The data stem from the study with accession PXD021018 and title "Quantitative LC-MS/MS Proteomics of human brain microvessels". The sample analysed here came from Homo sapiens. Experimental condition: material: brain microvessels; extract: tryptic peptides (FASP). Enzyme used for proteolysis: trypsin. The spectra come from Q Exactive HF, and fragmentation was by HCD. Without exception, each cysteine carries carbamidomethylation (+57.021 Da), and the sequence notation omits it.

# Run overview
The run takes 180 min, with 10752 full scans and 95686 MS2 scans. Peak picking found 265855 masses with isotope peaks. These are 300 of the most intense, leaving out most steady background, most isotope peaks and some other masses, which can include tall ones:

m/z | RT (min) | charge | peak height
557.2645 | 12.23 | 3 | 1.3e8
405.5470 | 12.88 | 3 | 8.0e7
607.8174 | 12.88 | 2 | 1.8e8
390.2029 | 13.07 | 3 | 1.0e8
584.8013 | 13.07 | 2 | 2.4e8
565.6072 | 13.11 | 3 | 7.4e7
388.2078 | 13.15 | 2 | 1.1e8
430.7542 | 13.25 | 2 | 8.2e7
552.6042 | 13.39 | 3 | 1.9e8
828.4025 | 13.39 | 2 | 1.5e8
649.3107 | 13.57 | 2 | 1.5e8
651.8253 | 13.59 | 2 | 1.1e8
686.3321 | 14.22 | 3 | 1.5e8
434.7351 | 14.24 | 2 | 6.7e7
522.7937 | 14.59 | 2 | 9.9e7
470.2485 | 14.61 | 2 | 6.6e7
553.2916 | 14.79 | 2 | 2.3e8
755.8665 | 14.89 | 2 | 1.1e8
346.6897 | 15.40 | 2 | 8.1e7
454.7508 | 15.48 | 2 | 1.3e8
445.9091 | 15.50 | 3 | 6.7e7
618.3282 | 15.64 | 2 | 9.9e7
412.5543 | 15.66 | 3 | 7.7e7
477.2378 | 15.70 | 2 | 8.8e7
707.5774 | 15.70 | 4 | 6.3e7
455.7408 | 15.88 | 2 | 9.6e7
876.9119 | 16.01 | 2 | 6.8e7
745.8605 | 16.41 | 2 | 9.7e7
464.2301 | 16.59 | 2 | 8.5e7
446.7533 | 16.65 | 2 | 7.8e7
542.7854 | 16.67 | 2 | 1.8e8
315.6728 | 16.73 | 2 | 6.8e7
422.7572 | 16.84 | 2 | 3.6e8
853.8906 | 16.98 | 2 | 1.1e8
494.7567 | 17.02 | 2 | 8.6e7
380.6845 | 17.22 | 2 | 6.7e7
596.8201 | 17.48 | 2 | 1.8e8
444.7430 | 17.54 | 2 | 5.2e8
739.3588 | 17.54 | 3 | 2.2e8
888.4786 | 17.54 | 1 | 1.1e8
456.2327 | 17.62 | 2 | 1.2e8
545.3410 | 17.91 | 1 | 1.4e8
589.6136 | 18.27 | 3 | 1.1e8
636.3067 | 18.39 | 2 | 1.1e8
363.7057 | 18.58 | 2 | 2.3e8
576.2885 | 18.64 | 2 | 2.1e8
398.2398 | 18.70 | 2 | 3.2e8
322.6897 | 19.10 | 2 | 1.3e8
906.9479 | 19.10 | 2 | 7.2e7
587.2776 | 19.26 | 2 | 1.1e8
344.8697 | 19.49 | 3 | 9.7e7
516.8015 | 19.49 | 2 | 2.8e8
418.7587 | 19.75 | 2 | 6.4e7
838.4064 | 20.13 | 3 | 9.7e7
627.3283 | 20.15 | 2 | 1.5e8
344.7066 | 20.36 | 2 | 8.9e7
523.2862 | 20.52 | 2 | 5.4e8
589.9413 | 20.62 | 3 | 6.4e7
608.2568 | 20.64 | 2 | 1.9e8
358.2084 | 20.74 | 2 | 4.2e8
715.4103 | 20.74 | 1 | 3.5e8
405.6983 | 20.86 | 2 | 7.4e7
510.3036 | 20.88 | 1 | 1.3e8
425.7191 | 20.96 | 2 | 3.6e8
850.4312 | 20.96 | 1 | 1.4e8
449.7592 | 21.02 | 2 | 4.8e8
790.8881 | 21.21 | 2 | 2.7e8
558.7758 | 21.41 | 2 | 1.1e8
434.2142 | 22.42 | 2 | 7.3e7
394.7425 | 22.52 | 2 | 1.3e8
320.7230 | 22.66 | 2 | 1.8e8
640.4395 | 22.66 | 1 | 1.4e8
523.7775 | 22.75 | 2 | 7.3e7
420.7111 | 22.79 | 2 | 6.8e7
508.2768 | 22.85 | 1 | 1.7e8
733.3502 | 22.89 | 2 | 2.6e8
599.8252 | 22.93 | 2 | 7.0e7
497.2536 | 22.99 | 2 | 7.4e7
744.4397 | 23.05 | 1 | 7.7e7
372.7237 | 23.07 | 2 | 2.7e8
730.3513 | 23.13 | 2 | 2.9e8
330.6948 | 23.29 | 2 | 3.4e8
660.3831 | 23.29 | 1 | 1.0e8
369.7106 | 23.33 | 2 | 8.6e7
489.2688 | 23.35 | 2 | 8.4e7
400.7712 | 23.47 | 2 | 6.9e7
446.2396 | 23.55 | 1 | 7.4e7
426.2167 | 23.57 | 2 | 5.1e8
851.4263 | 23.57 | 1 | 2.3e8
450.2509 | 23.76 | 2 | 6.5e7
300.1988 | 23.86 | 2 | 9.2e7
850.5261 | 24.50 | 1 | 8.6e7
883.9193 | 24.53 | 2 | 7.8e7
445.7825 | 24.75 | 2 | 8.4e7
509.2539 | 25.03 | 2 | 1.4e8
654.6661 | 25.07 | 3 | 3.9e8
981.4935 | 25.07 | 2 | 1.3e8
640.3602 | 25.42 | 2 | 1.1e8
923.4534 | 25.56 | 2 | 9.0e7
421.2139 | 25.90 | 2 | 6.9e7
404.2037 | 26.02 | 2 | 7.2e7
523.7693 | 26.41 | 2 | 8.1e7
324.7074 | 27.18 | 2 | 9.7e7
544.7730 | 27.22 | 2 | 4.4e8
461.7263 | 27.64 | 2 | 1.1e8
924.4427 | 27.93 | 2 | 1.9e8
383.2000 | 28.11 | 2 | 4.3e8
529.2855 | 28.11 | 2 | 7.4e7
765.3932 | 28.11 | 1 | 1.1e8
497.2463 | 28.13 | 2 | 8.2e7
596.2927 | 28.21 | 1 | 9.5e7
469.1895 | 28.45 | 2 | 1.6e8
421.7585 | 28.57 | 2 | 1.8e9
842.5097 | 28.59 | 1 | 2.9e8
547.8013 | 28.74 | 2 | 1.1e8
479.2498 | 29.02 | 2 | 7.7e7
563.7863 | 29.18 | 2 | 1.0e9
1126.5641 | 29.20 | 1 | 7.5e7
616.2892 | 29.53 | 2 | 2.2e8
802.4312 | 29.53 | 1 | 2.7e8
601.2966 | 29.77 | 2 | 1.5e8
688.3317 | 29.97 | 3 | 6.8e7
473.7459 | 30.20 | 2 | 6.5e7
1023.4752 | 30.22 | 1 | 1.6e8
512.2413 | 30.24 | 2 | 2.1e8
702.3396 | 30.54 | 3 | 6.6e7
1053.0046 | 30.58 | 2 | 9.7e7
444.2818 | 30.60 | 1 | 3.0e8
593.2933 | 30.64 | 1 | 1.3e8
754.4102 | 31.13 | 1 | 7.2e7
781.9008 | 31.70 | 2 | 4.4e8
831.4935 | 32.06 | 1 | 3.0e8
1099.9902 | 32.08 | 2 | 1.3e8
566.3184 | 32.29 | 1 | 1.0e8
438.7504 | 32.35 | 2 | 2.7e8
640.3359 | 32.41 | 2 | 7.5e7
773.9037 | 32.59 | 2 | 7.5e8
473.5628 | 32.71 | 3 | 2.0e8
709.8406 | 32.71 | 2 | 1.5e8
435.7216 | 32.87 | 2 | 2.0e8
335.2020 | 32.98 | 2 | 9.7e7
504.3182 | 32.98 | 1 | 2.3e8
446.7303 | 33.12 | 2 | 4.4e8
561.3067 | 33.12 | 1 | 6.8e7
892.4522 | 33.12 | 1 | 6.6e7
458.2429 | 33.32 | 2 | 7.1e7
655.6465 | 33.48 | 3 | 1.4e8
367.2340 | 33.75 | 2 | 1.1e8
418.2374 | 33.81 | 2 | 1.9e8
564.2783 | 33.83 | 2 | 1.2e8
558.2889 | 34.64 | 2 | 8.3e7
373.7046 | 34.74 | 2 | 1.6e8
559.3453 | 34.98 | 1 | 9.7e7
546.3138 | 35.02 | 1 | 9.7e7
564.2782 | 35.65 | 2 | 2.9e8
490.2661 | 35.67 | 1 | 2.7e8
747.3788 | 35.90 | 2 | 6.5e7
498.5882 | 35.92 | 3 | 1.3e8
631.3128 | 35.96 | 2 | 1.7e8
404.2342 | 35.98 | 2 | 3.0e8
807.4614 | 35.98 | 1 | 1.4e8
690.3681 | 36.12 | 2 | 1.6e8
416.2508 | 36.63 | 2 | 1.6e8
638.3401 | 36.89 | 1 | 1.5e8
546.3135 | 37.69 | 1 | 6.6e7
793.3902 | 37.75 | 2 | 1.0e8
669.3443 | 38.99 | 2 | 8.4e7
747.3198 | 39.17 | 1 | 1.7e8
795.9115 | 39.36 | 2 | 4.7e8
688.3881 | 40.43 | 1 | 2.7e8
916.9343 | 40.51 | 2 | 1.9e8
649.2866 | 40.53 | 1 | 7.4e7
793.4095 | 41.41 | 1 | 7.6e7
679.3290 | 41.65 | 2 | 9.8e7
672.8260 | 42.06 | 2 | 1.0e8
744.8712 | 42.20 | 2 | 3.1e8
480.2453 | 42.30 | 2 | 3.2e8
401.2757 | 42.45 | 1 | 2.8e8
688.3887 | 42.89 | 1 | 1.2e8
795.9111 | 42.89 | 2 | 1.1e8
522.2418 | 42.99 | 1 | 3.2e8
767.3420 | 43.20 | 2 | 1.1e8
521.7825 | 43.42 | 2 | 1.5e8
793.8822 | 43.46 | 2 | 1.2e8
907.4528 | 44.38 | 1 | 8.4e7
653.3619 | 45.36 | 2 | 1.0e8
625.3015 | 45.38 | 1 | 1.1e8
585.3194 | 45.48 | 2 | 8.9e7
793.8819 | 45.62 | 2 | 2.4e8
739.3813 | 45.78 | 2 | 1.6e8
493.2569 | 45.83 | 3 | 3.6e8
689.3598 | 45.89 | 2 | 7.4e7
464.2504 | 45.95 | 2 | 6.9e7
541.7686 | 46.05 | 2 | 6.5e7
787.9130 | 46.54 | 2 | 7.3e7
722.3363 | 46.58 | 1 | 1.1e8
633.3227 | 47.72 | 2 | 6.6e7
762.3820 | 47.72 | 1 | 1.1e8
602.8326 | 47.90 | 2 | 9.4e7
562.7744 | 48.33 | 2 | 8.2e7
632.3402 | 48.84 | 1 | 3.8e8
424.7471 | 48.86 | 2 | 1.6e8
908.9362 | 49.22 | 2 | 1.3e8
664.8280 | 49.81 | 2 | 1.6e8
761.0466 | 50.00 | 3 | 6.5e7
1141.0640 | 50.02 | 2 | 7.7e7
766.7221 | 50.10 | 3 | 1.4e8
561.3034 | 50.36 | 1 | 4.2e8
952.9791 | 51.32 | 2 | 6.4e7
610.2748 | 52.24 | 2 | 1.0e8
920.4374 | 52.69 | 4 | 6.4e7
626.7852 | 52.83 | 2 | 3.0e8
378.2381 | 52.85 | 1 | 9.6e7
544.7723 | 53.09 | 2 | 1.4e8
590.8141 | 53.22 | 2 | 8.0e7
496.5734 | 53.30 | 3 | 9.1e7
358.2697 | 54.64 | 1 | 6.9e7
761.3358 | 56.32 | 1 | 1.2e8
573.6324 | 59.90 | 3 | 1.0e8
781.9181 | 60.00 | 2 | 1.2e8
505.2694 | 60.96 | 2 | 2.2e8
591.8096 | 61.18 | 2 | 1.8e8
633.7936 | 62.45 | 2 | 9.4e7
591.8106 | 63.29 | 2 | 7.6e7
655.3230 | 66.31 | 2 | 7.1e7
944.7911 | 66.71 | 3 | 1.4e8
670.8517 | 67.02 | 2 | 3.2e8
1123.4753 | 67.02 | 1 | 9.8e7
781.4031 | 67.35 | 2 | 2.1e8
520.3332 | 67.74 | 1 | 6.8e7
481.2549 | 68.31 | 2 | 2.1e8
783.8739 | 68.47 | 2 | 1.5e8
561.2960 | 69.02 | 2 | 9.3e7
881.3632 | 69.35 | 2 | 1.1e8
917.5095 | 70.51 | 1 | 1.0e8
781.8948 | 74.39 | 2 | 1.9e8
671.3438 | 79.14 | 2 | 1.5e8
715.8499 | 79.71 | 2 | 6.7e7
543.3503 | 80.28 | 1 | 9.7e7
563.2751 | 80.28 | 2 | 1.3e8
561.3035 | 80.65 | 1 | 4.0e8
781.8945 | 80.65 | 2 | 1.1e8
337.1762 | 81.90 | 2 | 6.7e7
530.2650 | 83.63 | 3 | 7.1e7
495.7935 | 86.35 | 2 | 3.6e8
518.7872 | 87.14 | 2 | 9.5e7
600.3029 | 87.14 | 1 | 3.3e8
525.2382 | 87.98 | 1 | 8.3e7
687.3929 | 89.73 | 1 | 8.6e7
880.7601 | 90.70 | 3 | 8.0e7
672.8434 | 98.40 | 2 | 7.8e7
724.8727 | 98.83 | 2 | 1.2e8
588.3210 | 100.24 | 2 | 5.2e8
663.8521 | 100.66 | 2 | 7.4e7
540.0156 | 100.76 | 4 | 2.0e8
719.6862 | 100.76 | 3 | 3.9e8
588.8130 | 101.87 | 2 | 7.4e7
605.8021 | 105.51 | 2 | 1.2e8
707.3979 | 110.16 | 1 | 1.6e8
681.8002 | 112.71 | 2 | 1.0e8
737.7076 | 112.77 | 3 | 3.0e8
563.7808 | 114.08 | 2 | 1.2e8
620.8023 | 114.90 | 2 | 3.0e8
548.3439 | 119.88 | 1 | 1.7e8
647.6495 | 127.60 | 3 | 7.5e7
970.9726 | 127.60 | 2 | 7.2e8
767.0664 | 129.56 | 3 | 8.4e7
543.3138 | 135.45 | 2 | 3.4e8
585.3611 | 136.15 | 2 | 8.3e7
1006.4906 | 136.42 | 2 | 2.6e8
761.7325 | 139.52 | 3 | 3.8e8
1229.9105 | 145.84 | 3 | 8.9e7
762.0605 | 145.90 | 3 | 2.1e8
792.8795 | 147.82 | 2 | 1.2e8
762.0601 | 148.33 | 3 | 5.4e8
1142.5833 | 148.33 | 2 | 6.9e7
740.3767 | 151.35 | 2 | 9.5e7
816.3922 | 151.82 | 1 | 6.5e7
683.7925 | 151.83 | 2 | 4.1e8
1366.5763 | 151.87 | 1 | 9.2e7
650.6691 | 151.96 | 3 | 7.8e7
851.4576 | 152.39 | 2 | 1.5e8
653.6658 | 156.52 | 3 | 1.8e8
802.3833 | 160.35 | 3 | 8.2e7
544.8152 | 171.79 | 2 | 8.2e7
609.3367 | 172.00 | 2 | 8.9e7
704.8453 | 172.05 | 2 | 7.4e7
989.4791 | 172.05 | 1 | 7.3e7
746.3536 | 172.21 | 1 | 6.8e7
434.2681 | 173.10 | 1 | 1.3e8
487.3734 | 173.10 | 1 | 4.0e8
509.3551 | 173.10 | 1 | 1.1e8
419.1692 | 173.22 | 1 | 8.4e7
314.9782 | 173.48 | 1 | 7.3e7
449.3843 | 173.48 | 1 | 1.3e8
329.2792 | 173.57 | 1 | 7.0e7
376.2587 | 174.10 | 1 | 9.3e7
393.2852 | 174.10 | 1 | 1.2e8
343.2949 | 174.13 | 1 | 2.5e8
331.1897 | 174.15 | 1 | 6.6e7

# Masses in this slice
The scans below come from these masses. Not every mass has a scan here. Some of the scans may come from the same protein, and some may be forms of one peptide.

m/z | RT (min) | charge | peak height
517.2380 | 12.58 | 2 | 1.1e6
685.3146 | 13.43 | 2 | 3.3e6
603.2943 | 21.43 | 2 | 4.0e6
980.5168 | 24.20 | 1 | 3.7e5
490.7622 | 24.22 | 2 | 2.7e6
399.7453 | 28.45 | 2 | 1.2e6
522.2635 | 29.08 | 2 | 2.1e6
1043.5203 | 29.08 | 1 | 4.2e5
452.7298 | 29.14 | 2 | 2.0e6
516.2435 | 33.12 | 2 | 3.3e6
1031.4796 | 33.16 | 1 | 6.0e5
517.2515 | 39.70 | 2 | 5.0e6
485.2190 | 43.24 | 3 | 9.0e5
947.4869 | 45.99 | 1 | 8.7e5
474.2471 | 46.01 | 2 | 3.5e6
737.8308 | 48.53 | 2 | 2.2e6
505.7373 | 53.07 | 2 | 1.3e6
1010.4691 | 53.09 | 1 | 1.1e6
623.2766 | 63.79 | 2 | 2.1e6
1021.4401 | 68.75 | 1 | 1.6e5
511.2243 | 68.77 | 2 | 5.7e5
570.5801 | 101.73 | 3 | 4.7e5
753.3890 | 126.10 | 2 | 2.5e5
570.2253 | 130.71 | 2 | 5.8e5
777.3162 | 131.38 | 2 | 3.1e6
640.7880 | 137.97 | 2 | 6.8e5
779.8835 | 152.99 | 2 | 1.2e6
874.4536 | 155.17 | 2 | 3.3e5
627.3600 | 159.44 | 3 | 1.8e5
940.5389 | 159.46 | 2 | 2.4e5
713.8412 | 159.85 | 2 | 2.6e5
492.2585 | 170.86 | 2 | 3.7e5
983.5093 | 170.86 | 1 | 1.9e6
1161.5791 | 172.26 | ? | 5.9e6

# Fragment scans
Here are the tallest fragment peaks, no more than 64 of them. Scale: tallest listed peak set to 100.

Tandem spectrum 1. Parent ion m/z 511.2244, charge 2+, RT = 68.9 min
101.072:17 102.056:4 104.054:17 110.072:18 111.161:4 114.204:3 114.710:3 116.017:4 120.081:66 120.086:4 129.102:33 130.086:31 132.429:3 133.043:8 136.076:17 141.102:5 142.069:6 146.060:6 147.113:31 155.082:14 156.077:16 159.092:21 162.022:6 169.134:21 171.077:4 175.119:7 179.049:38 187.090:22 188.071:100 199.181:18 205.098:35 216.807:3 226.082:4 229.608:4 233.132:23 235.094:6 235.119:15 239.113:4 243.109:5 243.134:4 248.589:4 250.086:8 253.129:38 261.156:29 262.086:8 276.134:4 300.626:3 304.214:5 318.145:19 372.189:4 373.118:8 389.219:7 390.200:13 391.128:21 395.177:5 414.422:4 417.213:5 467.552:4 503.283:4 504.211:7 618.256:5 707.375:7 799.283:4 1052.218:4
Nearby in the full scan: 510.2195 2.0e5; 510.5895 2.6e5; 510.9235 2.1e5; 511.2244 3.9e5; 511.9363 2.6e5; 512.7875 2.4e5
Peptide: CTELNQAW, very likely
From: Spectrin alpha chain, non-erythrocytic 1 (SPTAN1, Q13813)
Fragment assignments: 101.072 Q immonium; 102.056 E immonium; 133.043 a1; 159.092 W immonium; 205.098 y1; 262.086 b2; 276.134 y2; 373.118 b3-H2O; 391.128 b3; 504.211 b4; 618.256 b5

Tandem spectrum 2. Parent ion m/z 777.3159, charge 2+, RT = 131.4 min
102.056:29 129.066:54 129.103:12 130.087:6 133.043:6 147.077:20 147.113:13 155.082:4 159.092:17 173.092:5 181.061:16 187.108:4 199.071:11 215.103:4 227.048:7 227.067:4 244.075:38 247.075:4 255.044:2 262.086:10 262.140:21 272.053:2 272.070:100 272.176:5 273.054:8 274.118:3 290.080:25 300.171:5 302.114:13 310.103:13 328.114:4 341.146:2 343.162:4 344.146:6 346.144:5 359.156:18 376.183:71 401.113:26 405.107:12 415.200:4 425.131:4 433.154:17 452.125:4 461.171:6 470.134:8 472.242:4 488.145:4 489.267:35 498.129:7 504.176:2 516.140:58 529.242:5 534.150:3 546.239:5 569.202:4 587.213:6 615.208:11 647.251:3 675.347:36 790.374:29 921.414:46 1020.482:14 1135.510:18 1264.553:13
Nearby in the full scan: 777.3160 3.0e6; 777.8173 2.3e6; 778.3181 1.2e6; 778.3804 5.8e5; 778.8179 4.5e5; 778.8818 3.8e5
Peptide: ECEDVMDWINDK, near certain
From: Spectrin alpha chain, non-erythrocytic 1 (SPTAN1, Q13813)
Fragment assignments: 102.056 a1; 129.103 y1-H2O; 130.087 y1-NH3; 133.043 C(cam) immonium; 147.113 y1; 159.092 W immonium; 187.108 internal-DV-CO; 215.103 internal-DV; 247.075 internal-MD; 262.086 a2; 262.140 y2; 272.070 b2-H2O; 272.176 internal-WI-CO; 274.118 internal-DW-CO; 290.080 b2; 300.171 internal-WI; 302.114 internal-DW; 343.162 internal-IND; 344.146 internal-EDV; 346.144 internal-DVM; 359.156 y3-NH3; 376.183 y3; 401.113 b3-H2O; 405.107 internal-CED; 415.200 internal-DWI; 433.154 internal-MDW; 461.171 internal-DVMD; 472.242 y4-NH3; 489.267 y4; 504.176 internal-CEDV; 516.140 b4-H2O; 529.242 internal-DWIN; 534.150 b4; 546.239 internal-MDWI; 615.208 b5-H2O; 675.347 y5; 790.374 y6; 921.414 y7; 1020.482 y8; 1135.510 y9; 1264.553 y10

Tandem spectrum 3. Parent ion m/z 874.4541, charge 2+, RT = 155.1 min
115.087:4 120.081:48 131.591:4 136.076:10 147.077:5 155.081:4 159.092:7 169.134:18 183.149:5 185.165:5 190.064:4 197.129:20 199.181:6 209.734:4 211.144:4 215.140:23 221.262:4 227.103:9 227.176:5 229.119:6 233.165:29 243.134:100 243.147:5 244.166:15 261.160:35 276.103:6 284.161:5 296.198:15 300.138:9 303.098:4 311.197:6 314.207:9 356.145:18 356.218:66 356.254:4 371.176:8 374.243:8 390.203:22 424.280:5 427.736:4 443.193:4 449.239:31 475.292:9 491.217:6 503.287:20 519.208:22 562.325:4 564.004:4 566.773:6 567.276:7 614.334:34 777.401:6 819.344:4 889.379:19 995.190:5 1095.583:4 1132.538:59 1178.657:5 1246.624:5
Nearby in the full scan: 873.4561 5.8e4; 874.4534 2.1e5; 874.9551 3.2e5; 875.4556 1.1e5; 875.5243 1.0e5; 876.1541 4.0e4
Peptide: LELFLPEEYPMAAPK, near certain
From: Ubiquitin-conjugating enzyme E2 N (UBE2N, P61088)
Fragment assignments: 120.081 F immonium; 136.076 Y immonium; 183.149 internal-LP-CO; 211.144 internal-LP; 215.140 a2; 227.103 internal-PE; 233.165 internal-LF-CO; 243.134 b2; 244.166 y2; 261.160 internal-LF; 300.138 internal-PMA; 356.145 internal-PEE; 356.218 b3; 371.176 internal-PMAA; 374.243 internal-LFL; 390.203 internal-ELF; 475.292 a4; 503.287 b4; 519.208 internal-PEEY; 566.773 y10(2+); 567.276 y10(2+) M+1; 614.334 y6; 777.401 y7; 1132.538 y10

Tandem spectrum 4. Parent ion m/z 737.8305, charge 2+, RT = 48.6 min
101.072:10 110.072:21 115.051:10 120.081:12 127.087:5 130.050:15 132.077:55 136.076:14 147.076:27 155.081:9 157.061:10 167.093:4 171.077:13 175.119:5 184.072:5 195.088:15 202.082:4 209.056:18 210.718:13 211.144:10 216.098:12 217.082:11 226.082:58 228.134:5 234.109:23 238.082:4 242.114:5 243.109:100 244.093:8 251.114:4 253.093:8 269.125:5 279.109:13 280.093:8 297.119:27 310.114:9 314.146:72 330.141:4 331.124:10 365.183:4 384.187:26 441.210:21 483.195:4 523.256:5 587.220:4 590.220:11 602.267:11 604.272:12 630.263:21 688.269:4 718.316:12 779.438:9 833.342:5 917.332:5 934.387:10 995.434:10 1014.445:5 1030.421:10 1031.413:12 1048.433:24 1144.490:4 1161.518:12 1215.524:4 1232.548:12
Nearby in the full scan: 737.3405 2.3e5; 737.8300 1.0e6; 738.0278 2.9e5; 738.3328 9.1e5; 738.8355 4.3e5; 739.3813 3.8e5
Peptide: NQALNTDNYGHDL, near certain
From: Spectrin alpha chain, non-erythrocytic 1 (SPTAN1, Q13813)
Fragment assignments: 101.072 Q immonium; 110.072 H immonium; 136.076 Y immonium; 167.093 internal-GH-CO; 195.088 internal-GH; 216.098 internal-NT; 217.082 internal-TD; 226.082 b2-NH3; 228.134 internal-LN; 243.109 b2; 253.093 internal-HD; 297.119 b3-NH3; 310.114 internal-GHD; 314.146 b3; 331.124 internal-NTD; 384.187 y3; 441.210 y4; 604.272 y5; 718.316 y6; 833.342 y7; 934.387 y8; 1030.421 y9-H2O; 1031.413 y9-NH3; 1048.433 y9; 1144.490 y10-NH3; 1161.518 y10; 1215.524 y11-NH3; 1232.548 y11

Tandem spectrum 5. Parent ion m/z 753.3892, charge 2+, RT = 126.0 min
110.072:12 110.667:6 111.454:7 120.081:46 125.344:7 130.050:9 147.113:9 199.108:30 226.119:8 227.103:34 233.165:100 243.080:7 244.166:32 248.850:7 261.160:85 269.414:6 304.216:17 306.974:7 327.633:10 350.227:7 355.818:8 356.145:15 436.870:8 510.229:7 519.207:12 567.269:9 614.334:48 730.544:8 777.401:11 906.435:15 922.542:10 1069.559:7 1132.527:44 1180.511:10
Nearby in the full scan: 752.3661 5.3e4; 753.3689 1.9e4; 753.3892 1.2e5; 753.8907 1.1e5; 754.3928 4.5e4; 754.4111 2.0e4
Against scan 3, this peptide measures about 242.13 Da lighter. The peaks in common include scan 3's y2, y6, y7 and y10. Moved by the same mass: that scan's b4 to 261.160 (b2 here).
Peptide: LFLPEEYPMAAPK, near certain
From: Ubiquitin-conjugating enzyme E2 N (UBE2N, P61088)
Fragment assignments: 120.081 F immonium; 147.113 y1; 199.108 internal-PE-CO; 227.103 internal-PE; 233.165 a2; 244.166 y2; 261.160 b2; 356.145 internal-PEE; 519.207 internal-PEEY; 614.334 y6; 777.401 y7; 906.435 y8; 1132.527 y10

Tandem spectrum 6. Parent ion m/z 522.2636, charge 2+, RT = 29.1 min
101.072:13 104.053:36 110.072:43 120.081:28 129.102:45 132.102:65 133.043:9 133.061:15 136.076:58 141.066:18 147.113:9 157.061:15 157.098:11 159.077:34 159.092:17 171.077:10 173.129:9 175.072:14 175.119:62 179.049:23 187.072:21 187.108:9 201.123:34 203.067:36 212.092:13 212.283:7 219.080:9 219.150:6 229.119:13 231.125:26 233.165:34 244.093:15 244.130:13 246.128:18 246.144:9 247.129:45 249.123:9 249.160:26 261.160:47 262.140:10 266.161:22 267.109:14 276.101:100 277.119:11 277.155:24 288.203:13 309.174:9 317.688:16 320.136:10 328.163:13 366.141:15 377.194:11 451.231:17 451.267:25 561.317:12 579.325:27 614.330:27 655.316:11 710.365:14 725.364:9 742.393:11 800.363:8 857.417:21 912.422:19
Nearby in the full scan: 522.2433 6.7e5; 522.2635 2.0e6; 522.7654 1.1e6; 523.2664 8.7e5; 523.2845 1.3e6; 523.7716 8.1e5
Peptide: KHEALMSDL, near certain
From: Spectrin alpha chain, non-erythrocytic 1 (SPTAN1, Q13813)
Fragment assignments: 104.053 M immonium; 110.072 H immonium; 132.102 y1; 229.119 y2-H2O; 247.129 y2; 266.161 b2; 377.194 b3-H2O; 451.231 internal-HEAL; 561.317 b5-H2O; 579.325 b5; 710.365 b6; 912.422 b8

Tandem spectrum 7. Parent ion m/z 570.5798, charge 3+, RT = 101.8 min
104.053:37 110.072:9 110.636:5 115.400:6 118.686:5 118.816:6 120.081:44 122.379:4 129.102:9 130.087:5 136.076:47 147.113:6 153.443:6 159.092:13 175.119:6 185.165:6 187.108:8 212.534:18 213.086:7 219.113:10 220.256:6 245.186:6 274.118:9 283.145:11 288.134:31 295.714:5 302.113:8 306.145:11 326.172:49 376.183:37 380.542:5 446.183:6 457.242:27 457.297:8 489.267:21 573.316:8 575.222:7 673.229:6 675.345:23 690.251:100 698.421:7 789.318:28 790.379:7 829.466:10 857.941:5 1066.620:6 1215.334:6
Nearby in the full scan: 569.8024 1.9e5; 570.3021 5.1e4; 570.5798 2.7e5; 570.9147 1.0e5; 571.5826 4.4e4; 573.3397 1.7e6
Against scan 2, the neutral mass is about 156.10 Da heavier. The peaks in common include that scan's y1, y3, y4, y5 and y6. Moved by the same mass: scan 2's b2 to 446.183 (b3 here), b4 to 690.251 (b5 here).
Peptide: RECEDVMDWINDK, near certain
From: Spectrin alpha chain, non-erythrocytic 1 (SPTAN1, Q13813)
Fragment assignments: 104.053 M immonium; 129.102 y1-H2O; 130.087 y1-NH3; 147.113 y1; 159.092 W immonium; 274.118 internal-DW-CO; 302.113 internal-DW; 376.183 y3; 446.183 b3; 489.267 y4; 575.222 b4; 673.229 b5-NH3; 675.345 y5; 690.251 b5; 789.318 b6; 790.379 y6

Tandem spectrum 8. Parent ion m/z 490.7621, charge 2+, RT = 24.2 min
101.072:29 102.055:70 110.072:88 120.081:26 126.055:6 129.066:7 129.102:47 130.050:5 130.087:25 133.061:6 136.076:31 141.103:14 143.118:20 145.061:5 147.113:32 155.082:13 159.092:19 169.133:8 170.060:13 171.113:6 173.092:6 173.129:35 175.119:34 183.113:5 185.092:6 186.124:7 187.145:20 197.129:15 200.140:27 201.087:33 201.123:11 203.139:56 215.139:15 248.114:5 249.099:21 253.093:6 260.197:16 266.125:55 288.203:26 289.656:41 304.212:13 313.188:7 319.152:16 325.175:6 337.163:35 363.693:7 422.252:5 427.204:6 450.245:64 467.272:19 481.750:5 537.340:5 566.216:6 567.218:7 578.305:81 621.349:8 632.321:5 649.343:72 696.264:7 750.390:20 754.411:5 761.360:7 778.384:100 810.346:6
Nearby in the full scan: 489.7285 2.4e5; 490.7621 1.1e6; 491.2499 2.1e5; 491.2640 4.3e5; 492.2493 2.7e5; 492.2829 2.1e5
Peptide: HQALQAEIA, near certain
From: Spectrin alpha chain, non-erythrocytic 1 (SPTAN1, Q13813)
Fragment assignments: 101.072 Q immonium; 102.055 E immonium; 110.072 H immonium; 173.092 internal-AE-CO; 201.087 internal-AE; 203.139 y2; 248.114 b2-H2O; 249.099 b2-NH3; 266.125 b2; 289.656 b5(2+); 313.188 internal-QAL; 319.152 b3-H2O; 325.175 b6(2+); 337.163 b3; 422.252 a4; 450.245 b4; 578.305 b5; 621.349 a6; 632.321 b6-NH3; 649.343 b6; 750.390 a7; 761.360 b7-NH3; 778.384 b7

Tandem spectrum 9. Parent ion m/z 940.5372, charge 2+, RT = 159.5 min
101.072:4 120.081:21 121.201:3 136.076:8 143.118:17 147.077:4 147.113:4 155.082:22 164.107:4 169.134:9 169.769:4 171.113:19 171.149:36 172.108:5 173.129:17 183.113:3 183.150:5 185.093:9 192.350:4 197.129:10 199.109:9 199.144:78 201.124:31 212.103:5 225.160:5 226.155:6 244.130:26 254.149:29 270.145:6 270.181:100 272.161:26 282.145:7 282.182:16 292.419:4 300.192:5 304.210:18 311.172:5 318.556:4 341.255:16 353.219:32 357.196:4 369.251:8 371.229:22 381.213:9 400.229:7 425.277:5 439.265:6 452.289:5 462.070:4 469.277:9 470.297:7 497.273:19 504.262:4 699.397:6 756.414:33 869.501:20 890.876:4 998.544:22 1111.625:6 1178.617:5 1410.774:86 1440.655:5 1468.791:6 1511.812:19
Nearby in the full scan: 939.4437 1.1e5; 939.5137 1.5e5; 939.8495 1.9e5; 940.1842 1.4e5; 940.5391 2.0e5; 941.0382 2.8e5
Peptide: VVAVTPTTLELGWLRPQ, near certain
From: Tenascin-X (TNXB, P22105)
Fragment assignments: 101.072 Q immonium; 143.118 internal-VA-CO; 147.077 y1; 171.113 internal-VA; 171.149 a2; 173.129 internal-VT-CO; 183.113 internal-VT-H2O; 199.109 internal-TP; 199.144 b2; 201.124 internal-VT; 244.130 y2; 254.149 internal-AVT-H2O; 270.181 b3; 272.161 internal-AVT; 341.255 a4; 369.251 b4; 371.229 internal-VAVT; 400.229 y3; 452.289 b5-H2O; 470.297 b5; 699.397 y5; 756.414 y6; 869.501 y7; 998.544 y8; 1111.625 y9; 1410.774 y12; 1511.812 y13

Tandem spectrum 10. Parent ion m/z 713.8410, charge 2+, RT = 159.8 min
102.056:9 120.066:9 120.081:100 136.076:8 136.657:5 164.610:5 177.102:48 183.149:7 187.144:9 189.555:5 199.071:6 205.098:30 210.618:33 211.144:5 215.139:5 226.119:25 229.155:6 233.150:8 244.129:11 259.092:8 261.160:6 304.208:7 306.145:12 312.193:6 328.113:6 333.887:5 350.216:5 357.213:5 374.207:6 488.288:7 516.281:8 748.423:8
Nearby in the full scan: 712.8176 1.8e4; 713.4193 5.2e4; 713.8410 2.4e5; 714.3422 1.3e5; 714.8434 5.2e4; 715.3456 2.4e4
Peptide: GFEESEPLTGFLT, likely
From: Tenascin-X (TNXB, P22105), if the peptide is right
Fragment assignments: 102.056 y1-H2O; 120.066 y1; 120.081 F immonium; 177.102 a2; 183.149 internal-PL-CO; 205.098 b2; 211.144 internal-PL; 215.139 y2-H2O; 233.150 y2; 259.092 internal-EE; 261.160 internal-FL; 306.145 a3; 312.193 internal-PLT; 516.281 internal-PLTGF; 748.423 y7

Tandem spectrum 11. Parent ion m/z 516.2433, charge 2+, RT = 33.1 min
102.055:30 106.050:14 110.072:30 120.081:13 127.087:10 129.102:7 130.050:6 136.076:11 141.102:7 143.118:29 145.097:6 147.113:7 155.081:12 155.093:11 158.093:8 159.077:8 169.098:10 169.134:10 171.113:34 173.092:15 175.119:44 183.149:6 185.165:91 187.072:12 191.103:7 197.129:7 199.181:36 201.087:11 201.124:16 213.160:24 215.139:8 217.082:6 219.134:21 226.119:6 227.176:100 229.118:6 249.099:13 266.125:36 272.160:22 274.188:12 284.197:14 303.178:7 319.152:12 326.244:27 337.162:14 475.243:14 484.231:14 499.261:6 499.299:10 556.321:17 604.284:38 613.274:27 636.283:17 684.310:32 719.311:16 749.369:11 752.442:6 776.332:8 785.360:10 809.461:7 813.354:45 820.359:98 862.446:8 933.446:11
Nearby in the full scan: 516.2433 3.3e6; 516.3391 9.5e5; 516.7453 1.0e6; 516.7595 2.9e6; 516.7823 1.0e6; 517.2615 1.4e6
Peptide: HQAFEAELS, near certain
From: Spectrin alpha chain, non-erythrocytic 1 (SPTAN1, Q13813)
Fragment assignments: 102.055 E immonium; 106.050 y1; 110.072 H immonium; 120.081 F immonium; 201.124 y2-H2O; 219.134 y2; 249.099 b2-NH3; 266.125 b2; 319.152 b3-H2O; 337.162 b3; 484.231 b4; 613.274 b5; 684.310 b6; 785.360 a7; 813.354 b7

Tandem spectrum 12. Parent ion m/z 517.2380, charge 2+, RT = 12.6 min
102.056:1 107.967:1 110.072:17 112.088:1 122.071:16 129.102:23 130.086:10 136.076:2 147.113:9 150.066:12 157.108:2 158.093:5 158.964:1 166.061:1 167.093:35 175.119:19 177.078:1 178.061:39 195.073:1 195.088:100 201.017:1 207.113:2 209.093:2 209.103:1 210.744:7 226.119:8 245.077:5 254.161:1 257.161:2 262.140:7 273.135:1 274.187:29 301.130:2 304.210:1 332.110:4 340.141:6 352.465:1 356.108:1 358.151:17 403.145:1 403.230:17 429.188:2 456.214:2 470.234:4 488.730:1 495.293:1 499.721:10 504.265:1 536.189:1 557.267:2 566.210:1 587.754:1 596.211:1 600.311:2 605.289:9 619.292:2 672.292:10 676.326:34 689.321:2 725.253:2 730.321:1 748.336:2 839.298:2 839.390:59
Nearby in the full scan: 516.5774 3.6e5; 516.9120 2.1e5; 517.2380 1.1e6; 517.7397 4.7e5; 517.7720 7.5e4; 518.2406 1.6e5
Peptide: GHYASDEVR, near certain
From: Spectrin alpha chain, non-erythrocytic 1 (SPTAN1, Q13813)
Fragment assignments: 102.056 E immonium; 110.072 H immonium; 112.088 R-NH3 immonium; 136.076 Y immonium; 157.108 y1-H2O; 158.093 y1-NH3; 167.093 a2; 175.119 y1; 177.078 b2-H2O; 195.088 b2; 245.077 internal-DE; 257.161 y2-NH3; 273.135 internal-HY-CO; 274.187 y2; 301.130 internal-HY; 332.110 internal-SDE; 340.141 b3-H2O; 358.151 b3; 403.145 internal-ASDE; 403.230 y3; 429.188 b4; 488.730 y8(2+); 605.289 y5; 676.326 y6; 839.390 y7

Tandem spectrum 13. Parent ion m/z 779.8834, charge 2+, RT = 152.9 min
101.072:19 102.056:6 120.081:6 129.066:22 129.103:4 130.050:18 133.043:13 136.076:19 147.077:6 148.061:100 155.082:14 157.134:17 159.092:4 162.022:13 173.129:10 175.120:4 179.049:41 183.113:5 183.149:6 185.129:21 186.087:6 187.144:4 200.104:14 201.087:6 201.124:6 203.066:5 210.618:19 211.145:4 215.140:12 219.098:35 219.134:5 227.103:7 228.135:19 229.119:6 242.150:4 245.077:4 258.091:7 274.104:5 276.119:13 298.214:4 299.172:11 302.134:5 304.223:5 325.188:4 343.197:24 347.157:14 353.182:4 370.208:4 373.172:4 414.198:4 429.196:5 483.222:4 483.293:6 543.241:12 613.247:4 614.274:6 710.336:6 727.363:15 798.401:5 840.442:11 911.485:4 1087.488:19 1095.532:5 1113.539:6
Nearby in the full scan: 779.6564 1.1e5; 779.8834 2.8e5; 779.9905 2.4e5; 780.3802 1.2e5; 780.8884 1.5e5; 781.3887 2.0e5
Peptide: ALINADELASDVAGAE, near certain
From: Spectrin alpha chain, non-erythrocytic 1 (SPTAN1, Q13813)
Fragment assignments: 101.072 internal-AG-CO; 102.056 E immonium; 129.066 internal-AG; 130.050 y1-H2O; 148.061 y1; 157.134 a2; 185.129 b2; 186.087 internal-NA; 200.104 internal-AGA; 201.087 y2-H2O; 203.066 internal-SD; 219.098 y2; 228.135 internal-IN; 245.077 internal-DE; 274.104 internal-ASD; 276.119 y3; 298.214 b3; 299.172 internal-INA; 302.134 internal-SDV; 347.157 y4; 373.172 internal-ASDV; 414.198 internal-INAD; 429.196 internal-ADEL; 483.293 b5; 543.241 y6-H2O; 710.336 b7-NH3; 727.363 b7; 840.442 b8; 911.485 b9; 1095.532 b11-H2O; 1113.539 b11

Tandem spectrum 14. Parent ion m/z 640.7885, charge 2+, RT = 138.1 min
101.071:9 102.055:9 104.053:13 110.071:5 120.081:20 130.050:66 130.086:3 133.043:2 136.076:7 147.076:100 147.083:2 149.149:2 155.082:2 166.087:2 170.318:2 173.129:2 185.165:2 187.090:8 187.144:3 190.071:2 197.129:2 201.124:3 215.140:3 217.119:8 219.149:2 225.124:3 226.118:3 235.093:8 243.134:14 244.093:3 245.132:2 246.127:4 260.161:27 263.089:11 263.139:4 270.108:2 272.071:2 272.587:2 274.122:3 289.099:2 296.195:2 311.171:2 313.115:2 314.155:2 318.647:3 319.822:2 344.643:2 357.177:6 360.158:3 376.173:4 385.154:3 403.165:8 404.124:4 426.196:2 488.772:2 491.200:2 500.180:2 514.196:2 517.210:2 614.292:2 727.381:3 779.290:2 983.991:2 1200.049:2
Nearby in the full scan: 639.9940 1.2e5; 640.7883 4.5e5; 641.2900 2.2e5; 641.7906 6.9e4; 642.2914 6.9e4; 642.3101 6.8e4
Peptide: MMLDQCLELQ, near certain
From: Spectrin alpha chain, non-erythrocytic 1 (SPTAN1, Q13813)
Fragment assignments: 101.071 Q immonium; 102.055 E immonium; 104.053 M immonium; 130.050 y1-NH3; 133.043 C(cam) immonium; 147.076 y1; 235.093 a2; 243.134 y2-NH3; 244.093 internal-DQ; 245.132 internal-ML; 246.127 internal-CL-CO; 260.161 y2; 263.089 b2; 274.122 internal-CL; 289.099 internal-QC; 357.177 internal-LDQ; 360.158 internal-MLD; 376.173 b3; 385.154 internal-CLE-H2O; 403.165 internal-CLE; 404.124 internal-DQC; 491.200 b4; 517.210 internal-LDQC; 779.290 b6

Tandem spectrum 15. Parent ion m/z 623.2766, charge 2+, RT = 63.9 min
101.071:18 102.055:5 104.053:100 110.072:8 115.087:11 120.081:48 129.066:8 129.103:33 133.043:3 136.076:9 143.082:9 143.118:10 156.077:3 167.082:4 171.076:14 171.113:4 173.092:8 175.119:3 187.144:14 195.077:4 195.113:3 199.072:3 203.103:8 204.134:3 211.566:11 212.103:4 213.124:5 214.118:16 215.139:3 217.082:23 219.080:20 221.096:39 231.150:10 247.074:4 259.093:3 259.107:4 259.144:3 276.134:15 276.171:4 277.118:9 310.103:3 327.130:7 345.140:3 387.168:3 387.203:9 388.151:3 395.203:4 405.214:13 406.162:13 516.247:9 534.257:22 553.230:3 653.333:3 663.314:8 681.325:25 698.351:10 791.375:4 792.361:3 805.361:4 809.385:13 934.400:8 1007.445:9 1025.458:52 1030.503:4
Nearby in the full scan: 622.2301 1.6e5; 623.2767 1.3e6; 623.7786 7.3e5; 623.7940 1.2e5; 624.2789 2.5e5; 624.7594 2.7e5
Peptide: KFEEFQTDMA, near certain
From: Spectrin alpha chain, non-erythrocytic 1 (SPTAN1, Q13813)
Fragment assignments: 101.071 Q immonium; 102.055 E immonium; 104.053 M immonium; 120.081 F immonium; 199.072 internal-TD-H2O; 217.082 internal-TD; 219.080 internal-DM-CO; 221.096 y2; 247.074 internal-DM; 259.093 internal-EE; 259.107 internal-FE-H2O; 259.144 b2-NH3; 276.134 internal-FQ; 276.171 b2; 277.118 internal-FE; 327.130 internal-QTD-H2O; 345.140 internal-QTD; 387.203 b3-H2O; 388.151 internal-FEE-H2O; 405.214 b3; 406.162 internal-FEE; 516.247 b4-H2O; 534.257 b4; 553.230 internal-FEEF; 653.333 a5; 663.314 b5-H2O; 681.325 b5; 791.375 b6-H2O; 792.361 b6-NH3; 809.385 b6; 1007.445 b8-H2O; 1025.458 b8

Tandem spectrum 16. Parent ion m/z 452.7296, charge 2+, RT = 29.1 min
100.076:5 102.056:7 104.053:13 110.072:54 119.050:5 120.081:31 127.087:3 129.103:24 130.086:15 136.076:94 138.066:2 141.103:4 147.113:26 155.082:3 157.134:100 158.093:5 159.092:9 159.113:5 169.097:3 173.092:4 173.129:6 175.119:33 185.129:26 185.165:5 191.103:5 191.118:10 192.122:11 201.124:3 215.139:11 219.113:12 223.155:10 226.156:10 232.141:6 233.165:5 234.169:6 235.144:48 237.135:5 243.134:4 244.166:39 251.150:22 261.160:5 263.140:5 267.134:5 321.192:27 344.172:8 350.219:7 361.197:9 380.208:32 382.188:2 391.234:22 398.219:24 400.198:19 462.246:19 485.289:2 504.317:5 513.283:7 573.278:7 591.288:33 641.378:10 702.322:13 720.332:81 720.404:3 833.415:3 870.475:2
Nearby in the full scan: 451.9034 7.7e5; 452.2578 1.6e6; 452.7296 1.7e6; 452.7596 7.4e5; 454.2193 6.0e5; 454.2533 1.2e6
Peptide: ALEETWR, near certain
From: Spectrin alpha chain, non-erythrocytic 1 (SPTAN1, Q13813)
Fragment assignments: 102.056 E immonium; 157.134 a2; 158.093 y1-NH3; 159.092 W immonium; 175.119 y1; 185.129 b2; 344.172 y2-NH3; 361.197 y2; 462.246 y3; 573.278 y4-H2O; 591.288 y4; 702.322 y5-H2O; 720.332 y5; 833.415 y6

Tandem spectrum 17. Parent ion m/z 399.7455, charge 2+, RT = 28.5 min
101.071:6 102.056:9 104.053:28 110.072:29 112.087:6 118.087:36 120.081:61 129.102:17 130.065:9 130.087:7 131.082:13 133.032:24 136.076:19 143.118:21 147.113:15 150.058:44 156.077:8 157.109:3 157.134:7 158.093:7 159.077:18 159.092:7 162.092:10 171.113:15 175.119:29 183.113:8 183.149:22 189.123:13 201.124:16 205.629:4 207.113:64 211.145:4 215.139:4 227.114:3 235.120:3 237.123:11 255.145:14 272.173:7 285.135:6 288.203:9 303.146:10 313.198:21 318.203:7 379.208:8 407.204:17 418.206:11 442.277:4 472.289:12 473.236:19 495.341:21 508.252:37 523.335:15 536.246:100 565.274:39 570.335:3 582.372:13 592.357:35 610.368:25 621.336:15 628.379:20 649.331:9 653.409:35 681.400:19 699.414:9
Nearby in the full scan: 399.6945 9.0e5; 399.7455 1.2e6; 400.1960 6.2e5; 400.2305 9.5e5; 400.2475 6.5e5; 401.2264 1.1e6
Peptide: RVGPISAV, likely
From: Tenascin-X (TNXB, P22105), if the peptide is right
Fragment assignments: 112.087 R-NH3 immonium; 118.087 y1; 171.113 y2-H2O; 189.123 y2; 205.629 b4(2+); 313.198 b3; 495.341 a5; 523.335 b5; 582.372 a6; 592.357 b6-H2O; 610.368 b6; 653.409 a7; 681.400 b7

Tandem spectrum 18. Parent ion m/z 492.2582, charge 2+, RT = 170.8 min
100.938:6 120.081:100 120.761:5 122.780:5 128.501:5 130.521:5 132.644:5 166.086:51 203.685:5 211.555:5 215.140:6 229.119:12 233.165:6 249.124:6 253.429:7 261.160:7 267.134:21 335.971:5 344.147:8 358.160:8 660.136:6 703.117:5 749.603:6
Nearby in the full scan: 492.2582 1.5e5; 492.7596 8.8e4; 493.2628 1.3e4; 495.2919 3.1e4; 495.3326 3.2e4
Peptide: VEDLFLTF, very likely
From: Spectrin alpha chain, non-erythrocytic 1 (SPTAN1, Q13813)
Fragment assignments: 120.081 F immonium; 166.086 y1; 215.140 internal-LT; 229.119 b2; 233.165 internal-LF-CO; 249.124 y2-H2O; 261.160 internal-LF; 267.134 y2; 344.147 b3; 358.160 internal-EDL

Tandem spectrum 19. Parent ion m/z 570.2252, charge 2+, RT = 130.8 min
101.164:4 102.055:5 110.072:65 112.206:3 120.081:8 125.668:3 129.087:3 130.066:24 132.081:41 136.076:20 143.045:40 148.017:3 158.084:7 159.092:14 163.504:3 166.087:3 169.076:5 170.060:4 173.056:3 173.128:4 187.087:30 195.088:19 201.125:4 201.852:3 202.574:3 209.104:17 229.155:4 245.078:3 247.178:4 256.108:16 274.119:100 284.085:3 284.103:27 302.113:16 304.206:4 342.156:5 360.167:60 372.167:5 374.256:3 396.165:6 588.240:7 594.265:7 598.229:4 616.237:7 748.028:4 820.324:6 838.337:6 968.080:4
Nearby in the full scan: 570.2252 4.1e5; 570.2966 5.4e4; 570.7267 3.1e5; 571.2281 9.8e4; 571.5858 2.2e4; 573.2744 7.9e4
Peptide: DWEDYAHGF, very likely
From: Tenascin-X (TNXB, P22105)
Fragment assignments: 102.055 E immonium; 110.072 H immonium; 120.081 F immonium; 136.076 Y immonium; 159.092 W immonium; 166.087 y1; 195.088 internal-HG; 209.104 internal-AH; 245.078 internal-ED; 274.119 a2; 284.103 b2-H2O; 302.113 b2; 342.156 y3-H2O; 360.167 y3; 372.167 internal-YAH; 594.265 y5; 820.324 y7-H2O; 838.337 y7

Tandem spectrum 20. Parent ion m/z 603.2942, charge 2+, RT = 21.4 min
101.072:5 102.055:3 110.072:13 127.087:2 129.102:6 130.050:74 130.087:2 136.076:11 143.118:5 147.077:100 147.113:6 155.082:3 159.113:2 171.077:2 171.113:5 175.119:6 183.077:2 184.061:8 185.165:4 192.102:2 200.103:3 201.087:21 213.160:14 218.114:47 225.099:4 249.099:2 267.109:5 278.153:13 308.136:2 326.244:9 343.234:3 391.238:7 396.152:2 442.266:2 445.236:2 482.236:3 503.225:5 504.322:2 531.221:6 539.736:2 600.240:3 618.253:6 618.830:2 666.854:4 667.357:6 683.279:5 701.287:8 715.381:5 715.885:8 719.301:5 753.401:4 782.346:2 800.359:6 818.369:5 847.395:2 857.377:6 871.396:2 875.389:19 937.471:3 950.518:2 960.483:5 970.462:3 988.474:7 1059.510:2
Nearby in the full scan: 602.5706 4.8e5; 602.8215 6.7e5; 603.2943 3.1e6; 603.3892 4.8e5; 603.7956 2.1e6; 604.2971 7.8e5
Peptide: YTEHSTVGLAQ, near certain
From: Spectrin alpha chain, non-erythrocytic 1 (SPTAN1, Q13813)
Fragment assignments: 101.072 Q immonium; 102.055 E immonium; 110.072 H immonium; 130.050 y1-NH3; 136.076 Y immonium; 143.118 internal-GL-CO; 147.077 y1; 171.113 internal-GL; 200.103 y2-H2O; 201.087 y2-NH3; 218.114 y2; 225.099 internal-HS; 249.099 internal-EH-H2O; 267.109 internal-EH; 503.225 a4; 531.221 b4; 600.240 b5-H2O; 618.253 b5; 701.287 b6-H2O; 719.301 b6; 800.359 b7-H2O; 818.369 b7; 847.395 a8; 857.377 b8-H2O; 875.389 b8; 960.483 a9; 970.462 b9-H2O; 988.474 b9; 1059.510 b10

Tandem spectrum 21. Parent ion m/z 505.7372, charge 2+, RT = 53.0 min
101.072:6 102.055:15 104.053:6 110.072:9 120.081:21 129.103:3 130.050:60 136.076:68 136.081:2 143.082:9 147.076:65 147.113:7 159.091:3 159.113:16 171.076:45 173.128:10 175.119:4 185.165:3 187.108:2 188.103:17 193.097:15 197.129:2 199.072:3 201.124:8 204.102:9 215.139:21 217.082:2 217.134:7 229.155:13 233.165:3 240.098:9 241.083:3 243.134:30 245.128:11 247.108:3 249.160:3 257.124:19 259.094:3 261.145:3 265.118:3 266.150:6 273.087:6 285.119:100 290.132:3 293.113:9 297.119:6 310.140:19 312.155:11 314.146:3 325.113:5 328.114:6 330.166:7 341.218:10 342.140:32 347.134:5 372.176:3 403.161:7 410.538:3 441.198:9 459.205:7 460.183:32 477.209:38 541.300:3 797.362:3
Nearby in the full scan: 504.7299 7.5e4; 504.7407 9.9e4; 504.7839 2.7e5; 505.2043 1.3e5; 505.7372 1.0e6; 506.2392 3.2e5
Peptide: LEESLEYQ, near certain
From: Spectrin alpha chain, non-erythrocytic 1 (SPTAN1, Q13813)
Fragment assignments: 101.072 Q immonium; 102.055 E immonium; 130.050 y1-NH3; 136.076 Y immonium; 147.076 y1; 215.139 a2; 243.134 b2; 293.113 y2-NH3; 310.140 y2; 312.155 internal-ESL-H2O; 330.166 internal-ESL; 372.176 b3; 441.198 b4-H2O; 459.205 b4

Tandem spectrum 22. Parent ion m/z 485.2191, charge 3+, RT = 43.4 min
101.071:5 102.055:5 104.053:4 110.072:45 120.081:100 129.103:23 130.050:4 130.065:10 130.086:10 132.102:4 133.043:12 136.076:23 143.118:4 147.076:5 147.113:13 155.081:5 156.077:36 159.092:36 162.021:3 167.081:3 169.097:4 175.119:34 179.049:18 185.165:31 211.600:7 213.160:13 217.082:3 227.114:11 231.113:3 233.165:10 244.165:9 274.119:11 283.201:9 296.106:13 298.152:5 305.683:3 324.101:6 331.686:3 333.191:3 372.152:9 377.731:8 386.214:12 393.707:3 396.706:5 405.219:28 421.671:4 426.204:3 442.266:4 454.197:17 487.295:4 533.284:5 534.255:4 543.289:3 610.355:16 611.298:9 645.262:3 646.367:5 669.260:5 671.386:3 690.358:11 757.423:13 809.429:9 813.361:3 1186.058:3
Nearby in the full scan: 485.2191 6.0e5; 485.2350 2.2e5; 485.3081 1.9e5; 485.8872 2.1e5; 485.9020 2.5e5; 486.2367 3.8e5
Peptide: KFEEFQTDMAAH, likely
From: Spectrin alpha chain, non-erythrocytic 1 (SPTAN1, Q13813), if the peptide is right
Fragment assignments: 101.071 Q immonium; 102.055 E immonium; 104.053 M immonium; 110.072 H immonium; 120.081 F immonium; 156.077 y1; 227.114 y2; 298.152 y3; 405.219 b3; 534.255 b4; 645.262 y6

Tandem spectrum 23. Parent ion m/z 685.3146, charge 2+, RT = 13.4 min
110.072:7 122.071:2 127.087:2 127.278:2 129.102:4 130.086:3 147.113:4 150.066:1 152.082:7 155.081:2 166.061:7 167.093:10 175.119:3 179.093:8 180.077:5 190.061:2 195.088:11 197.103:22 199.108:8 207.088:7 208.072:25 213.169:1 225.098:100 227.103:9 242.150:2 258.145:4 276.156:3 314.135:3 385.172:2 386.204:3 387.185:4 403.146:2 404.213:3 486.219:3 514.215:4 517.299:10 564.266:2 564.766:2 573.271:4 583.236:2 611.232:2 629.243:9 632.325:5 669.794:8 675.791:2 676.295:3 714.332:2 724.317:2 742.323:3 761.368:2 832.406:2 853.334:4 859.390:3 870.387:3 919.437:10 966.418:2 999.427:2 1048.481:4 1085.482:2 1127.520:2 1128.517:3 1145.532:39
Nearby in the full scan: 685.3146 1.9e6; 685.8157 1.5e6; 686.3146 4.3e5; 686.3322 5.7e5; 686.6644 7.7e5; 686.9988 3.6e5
Peptide: SHPESAEDLQEK, near certain
From: Spectrin alpha chain, non-erythrocytic 1 (SPTAN1, Q13813)
Fragment assignments: 110.072 H immonium; 129.102 y1-H2O; 130.086 y1-NH3; 147.113 y1; 197.103 a2; 199.108 internal-PE-CO; 207.088 b2-H2O; 225.098 b2; 227.103 internal-PE; 242.150 internal-LQ; 258.145 y2-H2O; 276.156 y2; 314.135 internal-PES; 385.172 internal-PESA; 386.204 y3-H2O; 387.185 y3-NH3; 403.146 internal-SAED; 404.213 y3; 486.219 internal-EDLQ; 514.215 internal-PESAE; 517.299 y4; 564.266 y10-H2O(2+); 564.766 y10-H2O(2+) M+1; 573.271 y10(2+); 629.243 internal-PESAED; 632.325 y5; 761.368 y6; 832.406 y7; 853.334 b8; 919.437 y8; 966.418 b9; 1048.481 y9; 1127.520 y10-H2O; 1128.517 y10-H2O M+1; 1145.532 y10

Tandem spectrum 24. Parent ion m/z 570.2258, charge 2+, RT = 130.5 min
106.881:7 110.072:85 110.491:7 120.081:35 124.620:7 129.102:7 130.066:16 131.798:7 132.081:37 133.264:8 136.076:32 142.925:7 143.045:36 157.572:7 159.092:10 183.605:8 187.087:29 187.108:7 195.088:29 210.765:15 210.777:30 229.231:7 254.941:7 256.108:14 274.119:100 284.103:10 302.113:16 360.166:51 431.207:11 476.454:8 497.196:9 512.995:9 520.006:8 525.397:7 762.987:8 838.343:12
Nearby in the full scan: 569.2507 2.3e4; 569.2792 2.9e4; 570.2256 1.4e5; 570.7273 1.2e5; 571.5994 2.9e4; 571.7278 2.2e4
Peptide: DWEDYAHGF, long shot
From: Tenascin-X (TNXB, P22105), if the peptide is right
Fragment assignments: 110.072 H immonium; 120.081 F immonium; 136.076 Y immonium; 159.092 W immonium; 195.088 internal-HG; 274.119 a2; 284.103 b2-H2O; 302.113 b2; 360.166 y3; 431.207 y4; 838.343 y7

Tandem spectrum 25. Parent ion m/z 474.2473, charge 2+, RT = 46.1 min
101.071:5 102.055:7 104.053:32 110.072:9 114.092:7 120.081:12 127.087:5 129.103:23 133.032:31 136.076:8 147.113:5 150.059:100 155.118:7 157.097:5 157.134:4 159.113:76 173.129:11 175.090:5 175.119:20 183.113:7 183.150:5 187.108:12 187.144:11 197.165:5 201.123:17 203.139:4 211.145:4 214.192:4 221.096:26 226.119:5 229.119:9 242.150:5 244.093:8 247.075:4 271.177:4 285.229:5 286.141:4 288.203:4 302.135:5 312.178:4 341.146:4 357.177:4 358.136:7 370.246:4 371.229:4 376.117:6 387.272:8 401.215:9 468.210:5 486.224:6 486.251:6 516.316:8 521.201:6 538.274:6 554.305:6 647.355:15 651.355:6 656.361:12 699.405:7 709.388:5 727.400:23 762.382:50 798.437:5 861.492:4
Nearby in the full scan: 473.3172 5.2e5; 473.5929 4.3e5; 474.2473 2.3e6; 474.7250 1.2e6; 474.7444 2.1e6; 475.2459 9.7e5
Peptide: KIEDLGAAM, near certain
From: Spectrin alpha chain, non-erythrocytic 1 (SPTAN1, Q13813)
Fragment assignments: 102.055 E immonium; 104.053 M immonium; 150.059 y1; 214.192 a2; 221.096 y2; 242.150 internal-LGA; 286.141 internal-DLG; 357.177 internal-DLGA; 371.229 b3; 656.361 b6; 699.405 a7; 709.388 b7-H2O; 727.400 b7; 798.437 b8

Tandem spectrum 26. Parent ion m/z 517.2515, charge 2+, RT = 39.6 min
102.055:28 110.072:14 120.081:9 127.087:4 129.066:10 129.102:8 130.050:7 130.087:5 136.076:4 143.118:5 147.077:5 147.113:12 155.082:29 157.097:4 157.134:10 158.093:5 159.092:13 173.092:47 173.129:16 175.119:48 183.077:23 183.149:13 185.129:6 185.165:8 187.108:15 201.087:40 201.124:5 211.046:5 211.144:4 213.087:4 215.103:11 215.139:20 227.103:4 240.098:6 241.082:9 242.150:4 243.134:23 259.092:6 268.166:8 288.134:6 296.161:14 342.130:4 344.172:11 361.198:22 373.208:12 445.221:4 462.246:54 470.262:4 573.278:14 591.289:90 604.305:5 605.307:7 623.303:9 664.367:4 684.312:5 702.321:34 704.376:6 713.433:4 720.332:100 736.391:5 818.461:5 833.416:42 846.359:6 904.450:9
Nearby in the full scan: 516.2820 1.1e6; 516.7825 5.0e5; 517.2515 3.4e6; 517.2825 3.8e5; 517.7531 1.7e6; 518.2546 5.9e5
Compared with scan 16, the neutral mass is about 129.04 Da heavier. The peaks in common include that scan's y1, y2, y3, y4, y5 and y6.
Peptide: EALEETWR, near certain
From: Spectrin alpha chain, non-erythrocytic 1 (SPTAN1, Q13813)
Fragment assignments: 102.055 a1; 157.134 internal-AL-CO; 158.093 y1-NH3; 159.092 W immonium; 173.092 a2; 175.119 y1; 183.077 b2-H2O; 185.129 internal-AL; 201.087 b2; 215.139 internal-LE-CO; 241.082 internal-EE-H2O; 243.134 internal-LE; 259.092 internal-EE; 288.134 internal-TW; 296.161 b3-H2O; 344.172 y2-NH3; 361.198 y2; 445.221 y3-NH3; 462.246 y3; 573.278 y4-H2O; 591.289 y4; 702.321 y5-H2O; 720.332 y5; 833.416 y6; 904.450 y7

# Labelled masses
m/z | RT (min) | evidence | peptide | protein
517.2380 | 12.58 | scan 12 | GHYASDEVR | SPTAN1
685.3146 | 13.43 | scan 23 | SHPESAEDLQEK | SPTAN1
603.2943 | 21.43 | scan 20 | YTEHSTVGLAQ | SPTAN1
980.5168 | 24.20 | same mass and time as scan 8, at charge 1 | HQALQAEIA | SPTAN1
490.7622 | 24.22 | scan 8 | HQALQAEIA | SPTAN1
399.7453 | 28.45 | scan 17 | RVGPISAV (uncertain) | TNXB, if the peptide is right
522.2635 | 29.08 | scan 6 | KHEALMSDL | SPTAN1
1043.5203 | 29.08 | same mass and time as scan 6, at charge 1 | KHEALMSDL | SPTAN1
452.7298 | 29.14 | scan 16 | ALEETWR | SPTAN1
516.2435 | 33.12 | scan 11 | HQAFEAELS | SPTAN1
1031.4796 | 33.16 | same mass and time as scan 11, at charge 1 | HQAFEAELS | SPTAN1
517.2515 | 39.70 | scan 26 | EALEETWR | SPTAN1
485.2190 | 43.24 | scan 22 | KFEEFQTDMAAH (uncertain) | SPTAN1, if the peptide is right
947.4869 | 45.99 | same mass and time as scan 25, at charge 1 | KIEDLGAAM | SPTAN1
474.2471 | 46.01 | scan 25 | KIEDLGAAM | SPTAN1
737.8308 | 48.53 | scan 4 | NQALNTDNYGHDL | SPTAN1
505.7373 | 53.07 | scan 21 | LEESLEYQ | SPTAN1
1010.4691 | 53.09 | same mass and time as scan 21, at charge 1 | LEESLEYQ | SPTAN1
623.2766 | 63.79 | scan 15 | KFEEFQTDMA | SPTAN1
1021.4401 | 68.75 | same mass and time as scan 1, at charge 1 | CTELNQAW | SPTAN1
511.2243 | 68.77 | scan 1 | CTELNQAW | SPTAN1
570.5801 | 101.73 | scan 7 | RECEDVMDWINDK | SPTAN1
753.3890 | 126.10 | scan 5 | LFLPEEYPMAAPK | UBE2N
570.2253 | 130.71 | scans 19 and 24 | DWEDYAHGF | TNXB
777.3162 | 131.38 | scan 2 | ECEDVMDWINDK | SPTAN1
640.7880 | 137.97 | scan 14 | MMLDQCLELQ | SPTAN1
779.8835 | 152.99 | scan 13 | ALINADELASDVAGAE | SPTAN1
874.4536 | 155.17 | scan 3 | LELFLPEEYPMAAPK | UBE2N
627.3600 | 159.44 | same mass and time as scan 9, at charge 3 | VVAVTPTTLELGWLRPQ | TNXB
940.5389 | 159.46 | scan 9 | VVAVTPTTLELGWLRPQ | TNXB
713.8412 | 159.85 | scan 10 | GFEESEPLTGFLT (uncertain) | TNXB, if the peptide is right
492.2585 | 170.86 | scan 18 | VEDLFLTF | SPTAN1
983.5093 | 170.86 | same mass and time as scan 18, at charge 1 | VEDLFLTF | SPTAN1
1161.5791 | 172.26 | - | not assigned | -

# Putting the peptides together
- Scans 1, 2, 4, 6, 7, 8, 11, 12, 13, 14, 15, 16, 18, 20, 21, 23, 25 and 26: 18 peptides of Spectrin alpha chain, non-erythrocytic 1 (SPTAN1, Q13813). These scans cover residues 156-168, 190-199, 382-397, 431-439, 614-622, 826-834, 931-939, 1253-1265, 1302-1321, 1439-1448, 1866-1873, 2089-2096, 2173-2180, 2264-2272 and 2282-2292 of its 2472 residues. Scan 22 may belong here too.
- Scans 3 and 5: 2 peptides of Ubiquitin-conjugating enzyme E2 N (UBE2N, P61088). These scans cover residues 54-68 of its 152 residues.
- Scans 9 and 19: 2 peptides of Tenascin-X (TNXB, P22105). These scans cover residues 848-864 and 4085-4093 of its 4244 residues. Scans 10, 17 and 24 may belong here too.